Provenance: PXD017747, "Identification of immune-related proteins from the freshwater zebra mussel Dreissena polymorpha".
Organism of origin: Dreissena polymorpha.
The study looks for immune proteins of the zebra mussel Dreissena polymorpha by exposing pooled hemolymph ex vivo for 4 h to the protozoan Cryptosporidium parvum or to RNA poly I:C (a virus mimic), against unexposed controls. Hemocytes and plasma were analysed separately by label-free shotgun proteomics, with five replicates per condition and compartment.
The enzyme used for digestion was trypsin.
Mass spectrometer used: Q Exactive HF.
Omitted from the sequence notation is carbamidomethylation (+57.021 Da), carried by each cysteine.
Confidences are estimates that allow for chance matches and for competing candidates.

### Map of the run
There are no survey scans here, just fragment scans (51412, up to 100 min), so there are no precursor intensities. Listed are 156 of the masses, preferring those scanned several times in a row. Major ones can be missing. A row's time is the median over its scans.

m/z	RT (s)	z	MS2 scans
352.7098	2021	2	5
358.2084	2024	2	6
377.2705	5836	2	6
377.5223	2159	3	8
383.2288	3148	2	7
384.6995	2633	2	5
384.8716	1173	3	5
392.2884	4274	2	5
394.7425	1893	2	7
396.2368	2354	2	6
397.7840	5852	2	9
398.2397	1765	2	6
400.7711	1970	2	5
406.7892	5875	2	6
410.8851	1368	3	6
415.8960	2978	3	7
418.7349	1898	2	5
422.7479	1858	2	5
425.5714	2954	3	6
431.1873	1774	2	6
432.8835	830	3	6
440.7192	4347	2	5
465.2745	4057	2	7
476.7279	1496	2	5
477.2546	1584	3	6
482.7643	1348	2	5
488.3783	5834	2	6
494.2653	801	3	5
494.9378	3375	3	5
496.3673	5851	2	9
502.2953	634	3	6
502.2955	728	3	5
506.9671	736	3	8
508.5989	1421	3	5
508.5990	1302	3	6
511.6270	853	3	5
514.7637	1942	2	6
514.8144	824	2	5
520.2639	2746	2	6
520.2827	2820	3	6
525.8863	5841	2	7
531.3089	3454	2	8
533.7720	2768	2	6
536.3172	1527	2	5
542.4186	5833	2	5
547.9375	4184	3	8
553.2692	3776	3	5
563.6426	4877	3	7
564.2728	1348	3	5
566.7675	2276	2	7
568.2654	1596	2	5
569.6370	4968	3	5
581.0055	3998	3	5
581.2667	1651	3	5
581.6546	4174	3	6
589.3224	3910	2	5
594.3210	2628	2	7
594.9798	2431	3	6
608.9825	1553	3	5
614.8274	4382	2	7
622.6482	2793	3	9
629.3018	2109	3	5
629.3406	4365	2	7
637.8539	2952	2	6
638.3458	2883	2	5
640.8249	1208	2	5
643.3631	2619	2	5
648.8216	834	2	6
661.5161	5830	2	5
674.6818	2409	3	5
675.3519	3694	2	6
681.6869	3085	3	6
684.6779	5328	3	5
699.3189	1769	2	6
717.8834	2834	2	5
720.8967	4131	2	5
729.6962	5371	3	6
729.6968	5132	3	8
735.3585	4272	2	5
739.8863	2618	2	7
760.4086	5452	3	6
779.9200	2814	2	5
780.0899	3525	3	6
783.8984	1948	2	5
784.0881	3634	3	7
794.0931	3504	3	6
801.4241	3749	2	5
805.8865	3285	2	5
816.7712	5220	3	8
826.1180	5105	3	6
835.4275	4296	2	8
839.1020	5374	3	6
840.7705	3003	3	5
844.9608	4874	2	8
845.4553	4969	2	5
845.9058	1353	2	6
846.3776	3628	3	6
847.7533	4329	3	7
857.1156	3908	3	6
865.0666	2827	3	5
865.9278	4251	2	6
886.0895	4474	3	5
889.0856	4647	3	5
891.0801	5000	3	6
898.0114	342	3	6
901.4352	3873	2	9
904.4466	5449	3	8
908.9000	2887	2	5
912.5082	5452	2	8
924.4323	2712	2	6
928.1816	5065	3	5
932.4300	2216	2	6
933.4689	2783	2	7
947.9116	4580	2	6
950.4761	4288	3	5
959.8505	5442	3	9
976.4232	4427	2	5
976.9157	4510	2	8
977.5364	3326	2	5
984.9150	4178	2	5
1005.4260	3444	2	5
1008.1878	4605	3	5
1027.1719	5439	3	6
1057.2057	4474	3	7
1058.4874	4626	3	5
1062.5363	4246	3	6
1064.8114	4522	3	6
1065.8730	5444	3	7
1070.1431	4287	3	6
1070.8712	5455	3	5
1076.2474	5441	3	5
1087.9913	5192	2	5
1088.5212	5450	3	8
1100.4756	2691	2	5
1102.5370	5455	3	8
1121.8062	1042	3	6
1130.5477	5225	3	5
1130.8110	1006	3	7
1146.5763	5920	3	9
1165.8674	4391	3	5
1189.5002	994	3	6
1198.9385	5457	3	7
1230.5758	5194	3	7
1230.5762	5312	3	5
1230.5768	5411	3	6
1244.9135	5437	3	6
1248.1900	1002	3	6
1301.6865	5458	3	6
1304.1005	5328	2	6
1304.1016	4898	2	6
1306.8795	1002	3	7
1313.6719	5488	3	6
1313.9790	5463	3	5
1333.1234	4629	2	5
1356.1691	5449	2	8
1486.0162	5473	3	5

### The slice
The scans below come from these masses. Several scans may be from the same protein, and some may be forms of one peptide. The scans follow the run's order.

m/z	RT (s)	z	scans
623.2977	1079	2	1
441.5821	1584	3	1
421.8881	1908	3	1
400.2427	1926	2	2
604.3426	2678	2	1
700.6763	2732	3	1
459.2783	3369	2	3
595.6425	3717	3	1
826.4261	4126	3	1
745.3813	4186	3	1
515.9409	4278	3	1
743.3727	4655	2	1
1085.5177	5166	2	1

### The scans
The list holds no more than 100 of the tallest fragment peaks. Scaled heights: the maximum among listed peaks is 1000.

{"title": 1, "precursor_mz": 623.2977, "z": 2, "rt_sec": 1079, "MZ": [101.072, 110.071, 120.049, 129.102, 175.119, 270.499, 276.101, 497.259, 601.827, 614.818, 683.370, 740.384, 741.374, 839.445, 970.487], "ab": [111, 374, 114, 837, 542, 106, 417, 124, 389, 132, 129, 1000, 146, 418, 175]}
Fragment assignments:
101.072	a2
110.071	H immonium
175.119	y1
276.101	b3
497.259	y4
740.384	y7
839.445	y8
970.487	y9
Candidates, best first:
1) AGM[Oxidation]MVGSVQGHR, probability 0.99
Protein: Cornifelin (DPMN_054668, A0A9D4CQT2)

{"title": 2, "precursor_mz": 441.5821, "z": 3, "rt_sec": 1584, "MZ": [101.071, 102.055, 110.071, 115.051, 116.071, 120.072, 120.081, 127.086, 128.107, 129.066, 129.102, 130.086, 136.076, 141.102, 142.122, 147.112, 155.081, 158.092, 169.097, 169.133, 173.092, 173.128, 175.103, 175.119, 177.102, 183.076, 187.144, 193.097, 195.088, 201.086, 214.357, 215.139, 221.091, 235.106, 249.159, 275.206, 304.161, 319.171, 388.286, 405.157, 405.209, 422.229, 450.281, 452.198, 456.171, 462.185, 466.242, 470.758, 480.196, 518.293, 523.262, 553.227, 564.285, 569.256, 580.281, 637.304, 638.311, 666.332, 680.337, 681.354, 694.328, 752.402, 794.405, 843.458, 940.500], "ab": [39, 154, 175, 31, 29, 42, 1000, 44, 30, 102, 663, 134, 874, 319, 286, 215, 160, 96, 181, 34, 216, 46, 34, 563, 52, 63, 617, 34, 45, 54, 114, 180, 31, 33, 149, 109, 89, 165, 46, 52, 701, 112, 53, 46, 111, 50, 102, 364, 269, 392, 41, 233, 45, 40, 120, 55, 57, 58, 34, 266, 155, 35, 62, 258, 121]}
Fragment assignments:
102.055	E immonium
129.102	y1-H2O
130.086	y1-NH3
147.112	y1
187.144	a2
215.139	b2
275.206	y2
388.286	y3
422.229	y7^2
470.758	y8^2
843.458	y7
940.500	y8
Candidates, best first:
1) ITPAPPENDIKK, probability 0.99
Protein: Poly [ADP-ribose] polymerase (DPMN_097140, A0A9D4R635)
Likely interfering peptide: HGGGGGGFGGGGFGSR (3+), giving y1 175.119, b2 195.088, y3 319.171, b7 480.196, y5 523.262, y6 580.281, y7 637.304, y8 694.328

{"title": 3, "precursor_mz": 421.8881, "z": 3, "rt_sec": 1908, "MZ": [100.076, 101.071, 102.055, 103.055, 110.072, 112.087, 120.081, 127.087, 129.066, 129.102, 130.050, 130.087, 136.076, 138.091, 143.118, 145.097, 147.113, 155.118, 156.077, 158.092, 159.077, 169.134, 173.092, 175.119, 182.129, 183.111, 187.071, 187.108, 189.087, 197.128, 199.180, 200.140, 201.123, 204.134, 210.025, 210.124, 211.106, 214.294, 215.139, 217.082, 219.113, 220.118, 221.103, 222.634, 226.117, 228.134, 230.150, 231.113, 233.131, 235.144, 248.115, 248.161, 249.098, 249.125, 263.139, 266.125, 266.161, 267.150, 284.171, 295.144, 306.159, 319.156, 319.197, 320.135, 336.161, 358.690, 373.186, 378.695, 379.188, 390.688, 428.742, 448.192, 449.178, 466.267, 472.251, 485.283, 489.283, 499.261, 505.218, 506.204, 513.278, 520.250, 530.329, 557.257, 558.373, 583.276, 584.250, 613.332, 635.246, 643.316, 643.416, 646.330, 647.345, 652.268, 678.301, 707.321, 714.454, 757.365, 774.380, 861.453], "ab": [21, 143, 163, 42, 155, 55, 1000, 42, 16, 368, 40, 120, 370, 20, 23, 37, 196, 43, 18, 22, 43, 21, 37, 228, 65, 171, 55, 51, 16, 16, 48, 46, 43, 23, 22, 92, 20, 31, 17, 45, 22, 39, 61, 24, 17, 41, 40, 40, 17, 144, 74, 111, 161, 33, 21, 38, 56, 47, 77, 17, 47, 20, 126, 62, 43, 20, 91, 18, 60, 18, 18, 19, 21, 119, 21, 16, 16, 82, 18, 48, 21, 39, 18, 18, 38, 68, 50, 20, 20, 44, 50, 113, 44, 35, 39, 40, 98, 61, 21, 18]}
Fragment assignments:
101.071	a1
110.072	H immonium
120.081	F immonium
129.102	y1-H2O
130.087	y1-NH3
136.076	Y immonium
147.113	y1
200.140	a2
210.124	b2-H2O
211.106	b2-NH3
228.134	b2
235.144	int VY-CO
263.139	int VY
266.161	y2-H2O
284.171	y2
373.186	b3-H2O
378.695	y6-H2O^2
379.188	y6-NH3^2
472.251	b4-H2O
499.261	y4
646.330	y5
757.365	y6-NH3
Candidates, best first:
1) QVYVQFSQHK, probability 0.99
Protein: RRM domain-containing protein (DPMN_081978, A0A9D4BIB9)
Likely interfering peptide: QHAEGEFFATK (3+), giving y2 248.161, b2 266.125, y3 319.197, y4 466.267, y5 613.332, b6 652.268

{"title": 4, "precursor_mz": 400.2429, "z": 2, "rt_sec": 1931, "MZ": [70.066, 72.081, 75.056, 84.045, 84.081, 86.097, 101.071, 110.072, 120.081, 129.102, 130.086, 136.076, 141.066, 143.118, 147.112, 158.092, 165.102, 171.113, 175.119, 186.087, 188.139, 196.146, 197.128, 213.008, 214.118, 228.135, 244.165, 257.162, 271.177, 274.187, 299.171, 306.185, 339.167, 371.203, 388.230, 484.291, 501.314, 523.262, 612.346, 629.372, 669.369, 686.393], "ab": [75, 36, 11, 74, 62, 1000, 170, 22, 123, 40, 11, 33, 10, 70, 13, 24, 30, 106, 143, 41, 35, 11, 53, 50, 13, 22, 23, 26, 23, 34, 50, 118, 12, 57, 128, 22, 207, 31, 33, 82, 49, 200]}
Fragment assignments:
72.081	V immonium
84.045	Q-NH3 immonium
86.097	L/I immonium
101.071	Q immonium
143.118	a2
158.092	y1-NH3
171.113	b2
175.119	y1
186.087	int GQ
214.118	int NV
228.135	int LN
257.162	y2-NH3
271.177	a3
274.187	y2
299.171	b3
371.203	y3-NH3
388.230	y3
484.291	y4-NH3
501.314	y4
612.346	y5-NH3
629.372	y5
669.369	y6-NH3
686.393	y6
Candidates, best first:
1) LGQLNVR, probability 0.99
Protein: RRM domain-containing protein (DPMN_081978, A0A9D4BIB9)

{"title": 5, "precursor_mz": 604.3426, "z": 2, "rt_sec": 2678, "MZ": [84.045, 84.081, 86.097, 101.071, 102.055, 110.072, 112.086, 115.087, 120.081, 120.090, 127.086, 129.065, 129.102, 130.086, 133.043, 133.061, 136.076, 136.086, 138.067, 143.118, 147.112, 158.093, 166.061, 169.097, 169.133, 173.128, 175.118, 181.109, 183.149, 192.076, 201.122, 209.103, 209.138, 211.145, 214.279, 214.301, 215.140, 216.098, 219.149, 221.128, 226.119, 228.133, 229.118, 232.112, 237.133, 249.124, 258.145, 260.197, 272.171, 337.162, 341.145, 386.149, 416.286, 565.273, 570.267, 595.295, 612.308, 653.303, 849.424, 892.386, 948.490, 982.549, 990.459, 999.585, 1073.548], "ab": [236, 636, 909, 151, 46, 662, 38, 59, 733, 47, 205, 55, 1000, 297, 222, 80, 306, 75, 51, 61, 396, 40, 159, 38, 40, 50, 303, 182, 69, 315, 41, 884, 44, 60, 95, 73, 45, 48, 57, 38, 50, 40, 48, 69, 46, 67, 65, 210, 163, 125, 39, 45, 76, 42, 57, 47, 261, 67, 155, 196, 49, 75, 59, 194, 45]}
Fragment assignments:
84.045	Q-NH3 immonium
84.081	K-NH3 immonium
86.097	L/I immonium
101.071	Q immonium
110.072	H immonium
129.102	y1-H2O
130.086	y1-NH3
147.112	y1
181.109	a2
209.103	b2
260.197	y2
337.162	b3
416.286	y4
565.273	b5
849.424	b8
948.490	b9
982.549	y9-NH3
999.585	y9
Candidates, best first:
1) AHQDLNLGVLK, probability 0.99
Protein: Poly [ADP-ribose] polymerase (DPMN_097140, A0A9D4R635)

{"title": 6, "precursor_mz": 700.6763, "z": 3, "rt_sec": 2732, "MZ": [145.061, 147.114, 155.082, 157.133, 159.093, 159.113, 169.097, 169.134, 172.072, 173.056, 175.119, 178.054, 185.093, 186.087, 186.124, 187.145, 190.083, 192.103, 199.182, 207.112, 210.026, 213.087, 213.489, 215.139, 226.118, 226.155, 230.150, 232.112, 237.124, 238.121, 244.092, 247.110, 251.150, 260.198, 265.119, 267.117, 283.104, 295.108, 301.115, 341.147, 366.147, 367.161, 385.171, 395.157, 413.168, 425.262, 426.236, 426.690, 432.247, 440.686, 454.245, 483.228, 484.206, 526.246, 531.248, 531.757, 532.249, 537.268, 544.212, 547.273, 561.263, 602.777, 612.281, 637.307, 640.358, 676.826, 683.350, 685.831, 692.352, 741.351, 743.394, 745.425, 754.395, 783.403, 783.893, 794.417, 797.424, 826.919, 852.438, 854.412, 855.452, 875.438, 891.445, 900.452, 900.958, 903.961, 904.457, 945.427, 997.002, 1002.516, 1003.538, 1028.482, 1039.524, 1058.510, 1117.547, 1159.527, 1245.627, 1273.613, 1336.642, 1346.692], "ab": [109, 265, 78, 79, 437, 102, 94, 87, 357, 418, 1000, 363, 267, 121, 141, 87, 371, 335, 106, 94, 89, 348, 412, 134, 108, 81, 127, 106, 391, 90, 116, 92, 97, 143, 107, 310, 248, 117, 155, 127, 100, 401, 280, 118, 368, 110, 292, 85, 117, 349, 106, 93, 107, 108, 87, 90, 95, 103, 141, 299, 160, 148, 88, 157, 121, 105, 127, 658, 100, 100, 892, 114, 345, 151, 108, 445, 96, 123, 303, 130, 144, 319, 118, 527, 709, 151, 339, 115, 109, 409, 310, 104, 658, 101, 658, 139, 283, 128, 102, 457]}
Fragment assignments:
145.061	a2
173.056	b2
175.119	y1
244.092	int DAG
283.104	b3-H2O
301.115	b3
341.147	int QPD
425.262	y3
640.358	y5
754.395	y6
794.417	y14^2
855.452	y7
891.445	y16-H2O^2
900.452	y16^2
900.958	y16^2+i
1002.516	y8
1117.547	y9
1245.627	y10
1346.692	y11
Candidates, best first:
1) DGQPDAGLTKDFTNSQLHR, probability 0.99
Protein: RRM domain-containing protein (DPMN_081978, A0A9D4BIB9)

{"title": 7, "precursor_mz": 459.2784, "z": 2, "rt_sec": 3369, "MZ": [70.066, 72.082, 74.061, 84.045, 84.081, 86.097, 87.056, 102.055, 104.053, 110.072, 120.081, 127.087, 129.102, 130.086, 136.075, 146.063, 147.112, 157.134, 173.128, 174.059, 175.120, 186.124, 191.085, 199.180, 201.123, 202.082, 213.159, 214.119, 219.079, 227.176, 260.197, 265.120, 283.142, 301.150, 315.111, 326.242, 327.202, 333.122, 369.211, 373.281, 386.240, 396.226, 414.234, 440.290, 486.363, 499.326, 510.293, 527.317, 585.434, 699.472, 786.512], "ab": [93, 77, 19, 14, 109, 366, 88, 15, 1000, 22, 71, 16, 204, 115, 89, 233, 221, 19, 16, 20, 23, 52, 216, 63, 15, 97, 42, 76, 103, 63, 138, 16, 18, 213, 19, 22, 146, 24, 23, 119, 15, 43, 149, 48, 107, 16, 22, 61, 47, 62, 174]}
Fragment assignments:
72.082	V immonium
84.081	K-NH3 immonium
86.097	L/I immonium
87.056	N immonium
104.053	M immonium
129.102	y1-H2O
130.086	y1-NH3
147.112	y1
186.124	int NV-CO
191.085	a2
199.180	int LL-CO
202.082	int SN
213.159	int VL
214.119	int NV
219.079	b2
227.176	int LL
260.197	y2
283.142	int SNV-H2O
301.150	int SNV
315.111	b3-H2O
326.242	int VLL
327.202	int NVL
333.122	b3
373.281	y3
414.234	int SNVL
486.363	y4
585.434	y5
699.472	y6
786.512	y7
Candidates, best first:
1) MSNVLLLK, probability 0.99
Protein: RRM domain-containing protein (DPMN_081978, A0A9D4BIB9)

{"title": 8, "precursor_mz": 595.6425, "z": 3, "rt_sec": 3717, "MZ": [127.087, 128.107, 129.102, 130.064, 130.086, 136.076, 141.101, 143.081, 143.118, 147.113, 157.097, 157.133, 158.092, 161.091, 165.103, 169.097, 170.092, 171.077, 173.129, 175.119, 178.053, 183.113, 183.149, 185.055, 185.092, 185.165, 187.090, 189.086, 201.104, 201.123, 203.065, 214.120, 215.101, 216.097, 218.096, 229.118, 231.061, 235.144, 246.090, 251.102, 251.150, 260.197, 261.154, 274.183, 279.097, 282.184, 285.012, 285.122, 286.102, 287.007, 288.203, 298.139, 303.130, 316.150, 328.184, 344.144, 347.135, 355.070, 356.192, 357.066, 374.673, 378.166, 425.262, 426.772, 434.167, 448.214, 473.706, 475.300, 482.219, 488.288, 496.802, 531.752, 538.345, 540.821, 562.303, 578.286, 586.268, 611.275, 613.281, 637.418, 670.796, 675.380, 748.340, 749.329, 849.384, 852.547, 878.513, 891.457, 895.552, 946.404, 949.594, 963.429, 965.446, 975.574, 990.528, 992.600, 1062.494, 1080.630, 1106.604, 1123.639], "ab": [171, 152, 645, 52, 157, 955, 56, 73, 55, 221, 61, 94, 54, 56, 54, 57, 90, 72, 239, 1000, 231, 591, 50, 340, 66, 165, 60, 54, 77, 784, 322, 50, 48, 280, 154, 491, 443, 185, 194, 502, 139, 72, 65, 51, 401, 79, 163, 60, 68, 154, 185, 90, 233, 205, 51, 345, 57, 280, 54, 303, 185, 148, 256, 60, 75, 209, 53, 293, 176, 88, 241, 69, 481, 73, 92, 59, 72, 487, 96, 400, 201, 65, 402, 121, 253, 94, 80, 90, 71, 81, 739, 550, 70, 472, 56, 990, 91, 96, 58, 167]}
Fragment assignments: none
Candidates, best first: not identified

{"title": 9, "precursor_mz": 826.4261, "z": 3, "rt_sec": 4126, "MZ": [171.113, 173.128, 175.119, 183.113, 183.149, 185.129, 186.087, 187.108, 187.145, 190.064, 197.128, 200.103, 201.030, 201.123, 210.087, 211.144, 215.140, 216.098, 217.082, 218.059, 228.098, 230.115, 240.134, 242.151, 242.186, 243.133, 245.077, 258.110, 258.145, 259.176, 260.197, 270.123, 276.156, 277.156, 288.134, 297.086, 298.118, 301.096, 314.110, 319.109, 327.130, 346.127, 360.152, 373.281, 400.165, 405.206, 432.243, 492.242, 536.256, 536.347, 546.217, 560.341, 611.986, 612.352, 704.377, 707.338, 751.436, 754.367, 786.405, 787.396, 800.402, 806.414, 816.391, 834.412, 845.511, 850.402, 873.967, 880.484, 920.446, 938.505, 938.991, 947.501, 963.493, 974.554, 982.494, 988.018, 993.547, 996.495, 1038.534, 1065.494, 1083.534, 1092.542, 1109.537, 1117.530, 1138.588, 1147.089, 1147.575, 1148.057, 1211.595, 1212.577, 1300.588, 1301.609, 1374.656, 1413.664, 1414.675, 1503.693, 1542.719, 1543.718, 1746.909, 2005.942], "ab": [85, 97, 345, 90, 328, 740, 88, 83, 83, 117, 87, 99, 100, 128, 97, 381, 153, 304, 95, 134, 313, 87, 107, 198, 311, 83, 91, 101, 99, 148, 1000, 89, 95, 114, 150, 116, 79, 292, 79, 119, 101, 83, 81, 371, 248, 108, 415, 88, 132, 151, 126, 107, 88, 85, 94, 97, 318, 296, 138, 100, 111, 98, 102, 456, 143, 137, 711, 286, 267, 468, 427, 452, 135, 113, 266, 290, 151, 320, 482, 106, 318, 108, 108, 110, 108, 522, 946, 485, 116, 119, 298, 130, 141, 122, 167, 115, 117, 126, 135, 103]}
Fragment assignments:
185.129	b2
187.145	y3^2
242.151	b3
242.186	y2-H2O
260.197	y2
301.096	int GCT-H2O
319.109	int GCT
373.281	y3
492.242	int SQYI
536.347	y4
751.436	y6
873.967	y14^2
880.484	y7
938.505	y15^2
988.018	y16^2
993.547	y8
1038.534	y17^2
1109.537	b19^2
1147.089	y19^2
1746.909	y14
Candidates, best first:
1) AIGCTVEPLREEEIESQYILK, probability 0.99
Protein: Poly [ADP-ribose] polymerase (DPMN_097140, A0A9D4R635)

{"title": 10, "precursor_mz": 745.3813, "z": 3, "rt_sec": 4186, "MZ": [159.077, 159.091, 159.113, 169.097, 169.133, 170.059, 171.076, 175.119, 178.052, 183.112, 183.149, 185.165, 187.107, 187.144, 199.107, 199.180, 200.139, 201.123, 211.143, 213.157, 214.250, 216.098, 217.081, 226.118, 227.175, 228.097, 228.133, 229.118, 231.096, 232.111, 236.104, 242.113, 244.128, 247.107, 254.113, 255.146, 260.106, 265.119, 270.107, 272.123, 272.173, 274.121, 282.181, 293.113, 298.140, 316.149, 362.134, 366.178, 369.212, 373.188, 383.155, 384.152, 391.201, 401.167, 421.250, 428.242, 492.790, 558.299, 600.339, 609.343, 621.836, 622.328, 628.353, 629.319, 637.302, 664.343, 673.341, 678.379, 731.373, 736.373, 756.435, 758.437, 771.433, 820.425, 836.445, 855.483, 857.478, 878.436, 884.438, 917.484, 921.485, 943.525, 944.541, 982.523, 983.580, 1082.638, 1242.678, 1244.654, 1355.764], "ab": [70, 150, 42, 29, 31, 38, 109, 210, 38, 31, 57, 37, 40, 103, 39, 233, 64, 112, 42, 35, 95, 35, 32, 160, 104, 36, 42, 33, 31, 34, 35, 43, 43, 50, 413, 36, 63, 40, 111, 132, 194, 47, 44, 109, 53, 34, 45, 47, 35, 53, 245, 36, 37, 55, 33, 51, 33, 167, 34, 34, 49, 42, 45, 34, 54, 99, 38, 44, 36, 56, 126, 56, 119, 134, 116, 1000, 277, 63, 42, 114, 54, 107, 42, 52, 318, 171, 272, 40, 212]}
Fragment assignments:
159.077	int GT
159.113	int SV-CO
169.097	int SV-H2O
171.076	b2
175.119	y1
183.112	int TV-H2O
185.165	int VL-CO
187.107	int SV
199.107	int PT
201.123	int TV
213.157	int VL
217.081	int ES
231.096	int TE
232.111	int CV-CO
244.128	a3
254.113	b3-H2O
260.106	int CV
265.119	int EY-CO
272.123	b3
274.121	int LC
293.113	int EY
298.140	int ESV-H2O
316.149	int ESV
373.188	int VLC
383.155	b4-H2O
401.167	b4
421.250	y3
428.242	y7^2
621.836	y10^2
678.379	y11^2
758.437	y6
771.433	y13^2
855.483	y7
917.484	y15^2
983.580	y8
1082.638	y9
1242.678	y10
1355.764	y11
Candidates, best first:
1) [Acetyl]-AGTEYESVLCVKPTVHVFR, probability 0.99
Protein: NECAP PHear domain-containing protein (DPMN_119947, A0A9D4GJ14)

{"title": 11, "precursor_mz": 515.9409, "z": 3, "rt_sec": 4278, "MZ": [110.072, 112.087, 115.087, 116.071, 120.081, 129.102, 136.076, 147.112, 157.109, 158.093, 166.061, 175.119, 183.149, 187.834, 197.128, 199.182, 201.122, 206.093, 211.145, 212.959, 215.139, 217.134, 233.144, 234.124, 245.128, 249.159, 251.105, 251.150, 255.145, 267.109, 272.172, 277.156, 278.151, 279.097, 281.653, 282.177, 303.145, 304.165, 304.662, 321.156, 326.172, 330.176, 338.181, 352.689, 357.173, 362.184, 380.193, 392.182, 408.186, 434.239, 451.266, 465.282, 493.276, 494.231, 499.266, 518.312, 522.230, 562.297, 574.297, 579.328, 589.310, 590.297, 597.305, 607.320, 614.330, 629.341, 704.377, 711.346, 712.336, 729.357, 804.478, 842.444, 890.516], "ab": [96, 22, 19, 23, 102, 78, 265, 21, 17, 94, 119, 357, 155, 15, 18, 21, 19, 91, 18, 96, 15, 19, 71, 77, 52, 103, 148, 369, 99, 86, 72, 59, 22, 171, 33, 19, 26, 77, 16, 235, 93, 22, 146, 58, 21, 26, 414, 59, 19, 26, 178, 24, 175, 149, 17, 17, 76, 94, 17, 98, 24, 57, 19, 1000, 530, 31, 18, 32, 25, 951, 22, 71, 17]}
Fragment assignments:
110.072	H immonium
112.087	R-NH3 immonium
136.076	Y immonium
157.109	y1-H2O
158.093	y1-NH3
175.119	y1
183.149	int PL-CO
211.145	int PL
249.159	int YI-CO
251.105	int DY-CO
251.150	b2
267.109	int HE
277.156	int YI
279.097	int DY
304.165	b5^2
321.156	y2-NH3
326.172	int PLD
338.181	y2
352.689	b6^2
362.184	b3-H2O
380.193	b3
392.182	int LDY
434.239	y3-NH3
451.266	y3
465.282	a4
493.276	b4
579.328	a5
589.310	b5-H2O
590.297	b5-NH3
597.305	y4-NH3
607.320	b5
614.330	y4
704.377	b6
711.346	y5-H2O
712.336	y5-NH3
729.357	y5
842.444	y6
Candidates, best first:
1) IHEINPLDYIYR, probability 0.99
Protein: Poly [ADP-ribose] polymerase (DPMN_097140, A0A9D4R635)

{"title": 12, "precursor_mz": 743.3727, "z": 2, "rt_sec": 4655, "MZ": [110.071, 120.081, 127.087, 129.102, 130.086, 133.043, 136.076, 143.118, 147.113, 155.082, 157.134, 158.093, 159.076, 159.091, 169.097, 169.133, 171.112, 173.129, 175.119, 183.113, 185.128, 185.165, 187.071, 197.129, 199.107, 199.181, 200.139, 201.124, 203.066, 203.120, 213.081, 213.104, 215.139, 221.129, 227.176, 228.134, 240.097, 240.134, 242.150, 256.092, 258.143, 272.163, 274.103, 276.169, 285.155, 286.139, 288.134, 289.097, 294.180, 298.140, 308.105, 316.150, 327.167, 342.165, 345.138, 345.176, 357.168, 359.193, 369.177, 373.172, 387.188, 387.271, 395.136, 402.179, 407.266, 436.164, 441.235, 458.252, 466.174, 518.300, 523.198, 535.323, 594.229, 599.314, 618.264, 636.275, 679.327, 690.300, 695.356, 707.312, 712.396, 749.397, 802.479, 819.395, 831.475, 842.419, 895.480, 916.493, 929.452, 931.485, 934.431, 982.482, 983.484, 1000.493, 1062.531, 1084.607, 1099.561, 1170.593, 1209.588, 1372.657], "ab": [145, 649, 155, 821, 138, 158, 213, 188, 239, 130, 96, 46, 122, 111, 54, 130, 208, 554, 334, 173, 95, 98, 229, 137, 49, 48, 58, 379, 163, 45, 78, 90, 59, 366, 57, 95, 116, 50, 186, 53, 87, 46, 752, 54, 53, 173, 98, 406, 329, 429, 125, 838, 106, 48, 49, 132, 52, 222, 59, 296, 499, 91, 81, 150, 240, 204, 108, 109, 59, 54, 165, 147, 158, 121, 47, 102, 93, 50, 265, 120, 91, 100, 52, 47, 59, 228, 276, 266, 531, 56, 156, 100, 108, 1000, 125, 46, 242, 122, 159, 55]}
Fragment assignments:
120.081	F immonium
129.102	y1-H2O
130.086	y1-NH3
133.043	C(cam) immonium
143.118	int AV-CO
147.113	y1
159.076	int AS
171.112	int AV
173.129	a2
183.113	b2-H2O
187.071	int DA
201.124	b2
203.066	int SD
240.134	int VAS-H2O
242.150	int QI
256.092	int SDA-H2O
258.143	int VAS
274.103	int SDA
276.169	y2-H2O
286.139	int DAV
289.097	int CQ
294.180	y2
298.140	b3-H2O
308.105	int FC
316.150	b3
359.193	a4
369.177	b4-H2O
373.172	int SDAV
387.188	b4
395.136	int SFC
402.179	int CQI
407.266	y3
436.164	int FCQ
466.174	int ASFC
518.300	y4-NH3
523.198	int SFCQ
535.323	y4
695.356	y5
842.419	y6
929.452	y7
982.482	y8-H2O
983.484	y8-H2O+i
1000.493	y8
1099.561	y9
1170.593	y10
1372.657	y12
Candidates, best first:
1) LSDAVASFCQIFK, probability 0.99
Protein: Poly [ADP-ribose] polymerase (DPMN_097140, A0A9D4R635)

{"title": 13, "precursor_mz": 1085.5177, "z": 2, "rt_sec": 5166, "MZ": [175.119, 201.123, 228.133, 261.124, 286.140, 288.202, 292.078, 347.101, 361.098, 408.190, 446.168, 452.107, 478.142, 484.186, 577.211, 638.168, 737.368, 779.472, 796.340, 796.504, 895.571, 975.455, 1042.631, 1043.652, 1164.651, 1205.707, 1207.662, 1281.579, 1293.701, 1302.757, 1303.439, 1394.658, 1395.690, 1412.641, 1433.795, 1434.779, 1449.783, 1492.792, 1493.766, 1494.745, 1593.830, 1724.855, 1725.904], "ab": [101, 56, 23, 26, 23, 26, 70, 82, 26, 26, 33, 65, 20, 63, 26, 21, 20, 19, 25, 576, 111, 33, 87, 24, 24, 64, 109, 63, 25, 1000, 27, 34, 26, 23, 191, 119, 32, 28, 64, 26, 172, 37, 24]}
Fragment assignments:
175.119	y1
228.133	int GGL
261.124	int PY
286.140	b3
288.202	y2
292.078	int CM
347.101	int GEC
408.190	int PYF
446.168	b4
452.107	int CMC
478.142	int GECM
577.211	b5
779.472	y8-NH3
796.504	y8
895.571	y9
1042.631	y10
1205.707	y11
1302.757	y12
1433.795	y13
1593.830	y14
1724.855	y15
Candidates, best first:
1) VGECMCMPYFVPGGLLALR, probability 0.99
Protein: Cornifelin (DPMN_054668, A0A9D4CQT2)

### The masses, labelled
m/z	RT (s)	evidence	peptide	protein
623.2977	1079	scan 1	AGM[Oxidation]MVGSVQGHR	Cornifelin (A0A9D4CQT2)
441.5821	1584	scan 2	ITPAPPENDIKK	Poly [ADP-ribose] polymerase (A0A9D4R635)
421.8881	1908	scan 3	QVYVQFSQHK	RRM domain-containing protein (A0A9D4BIB9)
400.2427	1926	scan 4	LGQLNVR	RRM domain-containing protein (A0A9D4BIB9)
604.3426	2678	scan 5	AHQDLNLGVLK	Poly [ADP-ribose] polymerase (A0A9D4R635)
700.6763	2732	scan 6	DGQPDAGLTKDFTNSQLHR	RRM domain-containing protein (A0A9D4BIB9)
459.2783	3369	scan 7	MSNVLLLK	RRM domain-containing protein (A0A9D4BIB9)
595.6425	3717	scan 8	unknown	-
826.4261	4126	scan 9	AIGCTVEPLREEEIESQYILK	Poly [ADP-ribose] polymerase (A0A9D4R635)
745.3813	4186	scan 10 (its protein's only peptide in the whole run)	[Acetyl]-AGTEYESVLCVKPTVHVFR	NECAP PHear domain-containing protein (A0A9D4GJ14) (rests on one peptide)
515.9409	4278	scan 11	IHEINPLDYIYR	Poly [ADP-ribose] polymerase (A0A9D4R635)
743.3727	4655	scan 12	LSDAVASFCQIFK	Poly [ADP-ribose] polymerase (A0A9D4R635)
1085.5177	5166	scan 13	VGECMCMPYFVPGGLLALR	Cornifelin (A0A9D4CQT2)

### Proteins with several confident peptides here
- Scans 1 and 13: 2 peptides of Cornifelin (DPMN_054668, A0A9D4CQT2). These scans cover residues 12-23 and 57-75 of its 115 residues.
- Scans 2, 5, 9, 11 and 12: 5 peptides of Poly [ADP-ribose] polymerase (DPMN_097140, A0A9D4R635). These scans cover residues 34-44, 395-406, 489-501 and 684-716 of its 903 residues.
- Scans 3, 4, 6 and 7: 4 peptides of RRM domain-containing protein (DPMN_081978, A0A9D4BIB9). These scans cover residues 145-152, 185-194, 310-316 and 536-554 of its 647 residues.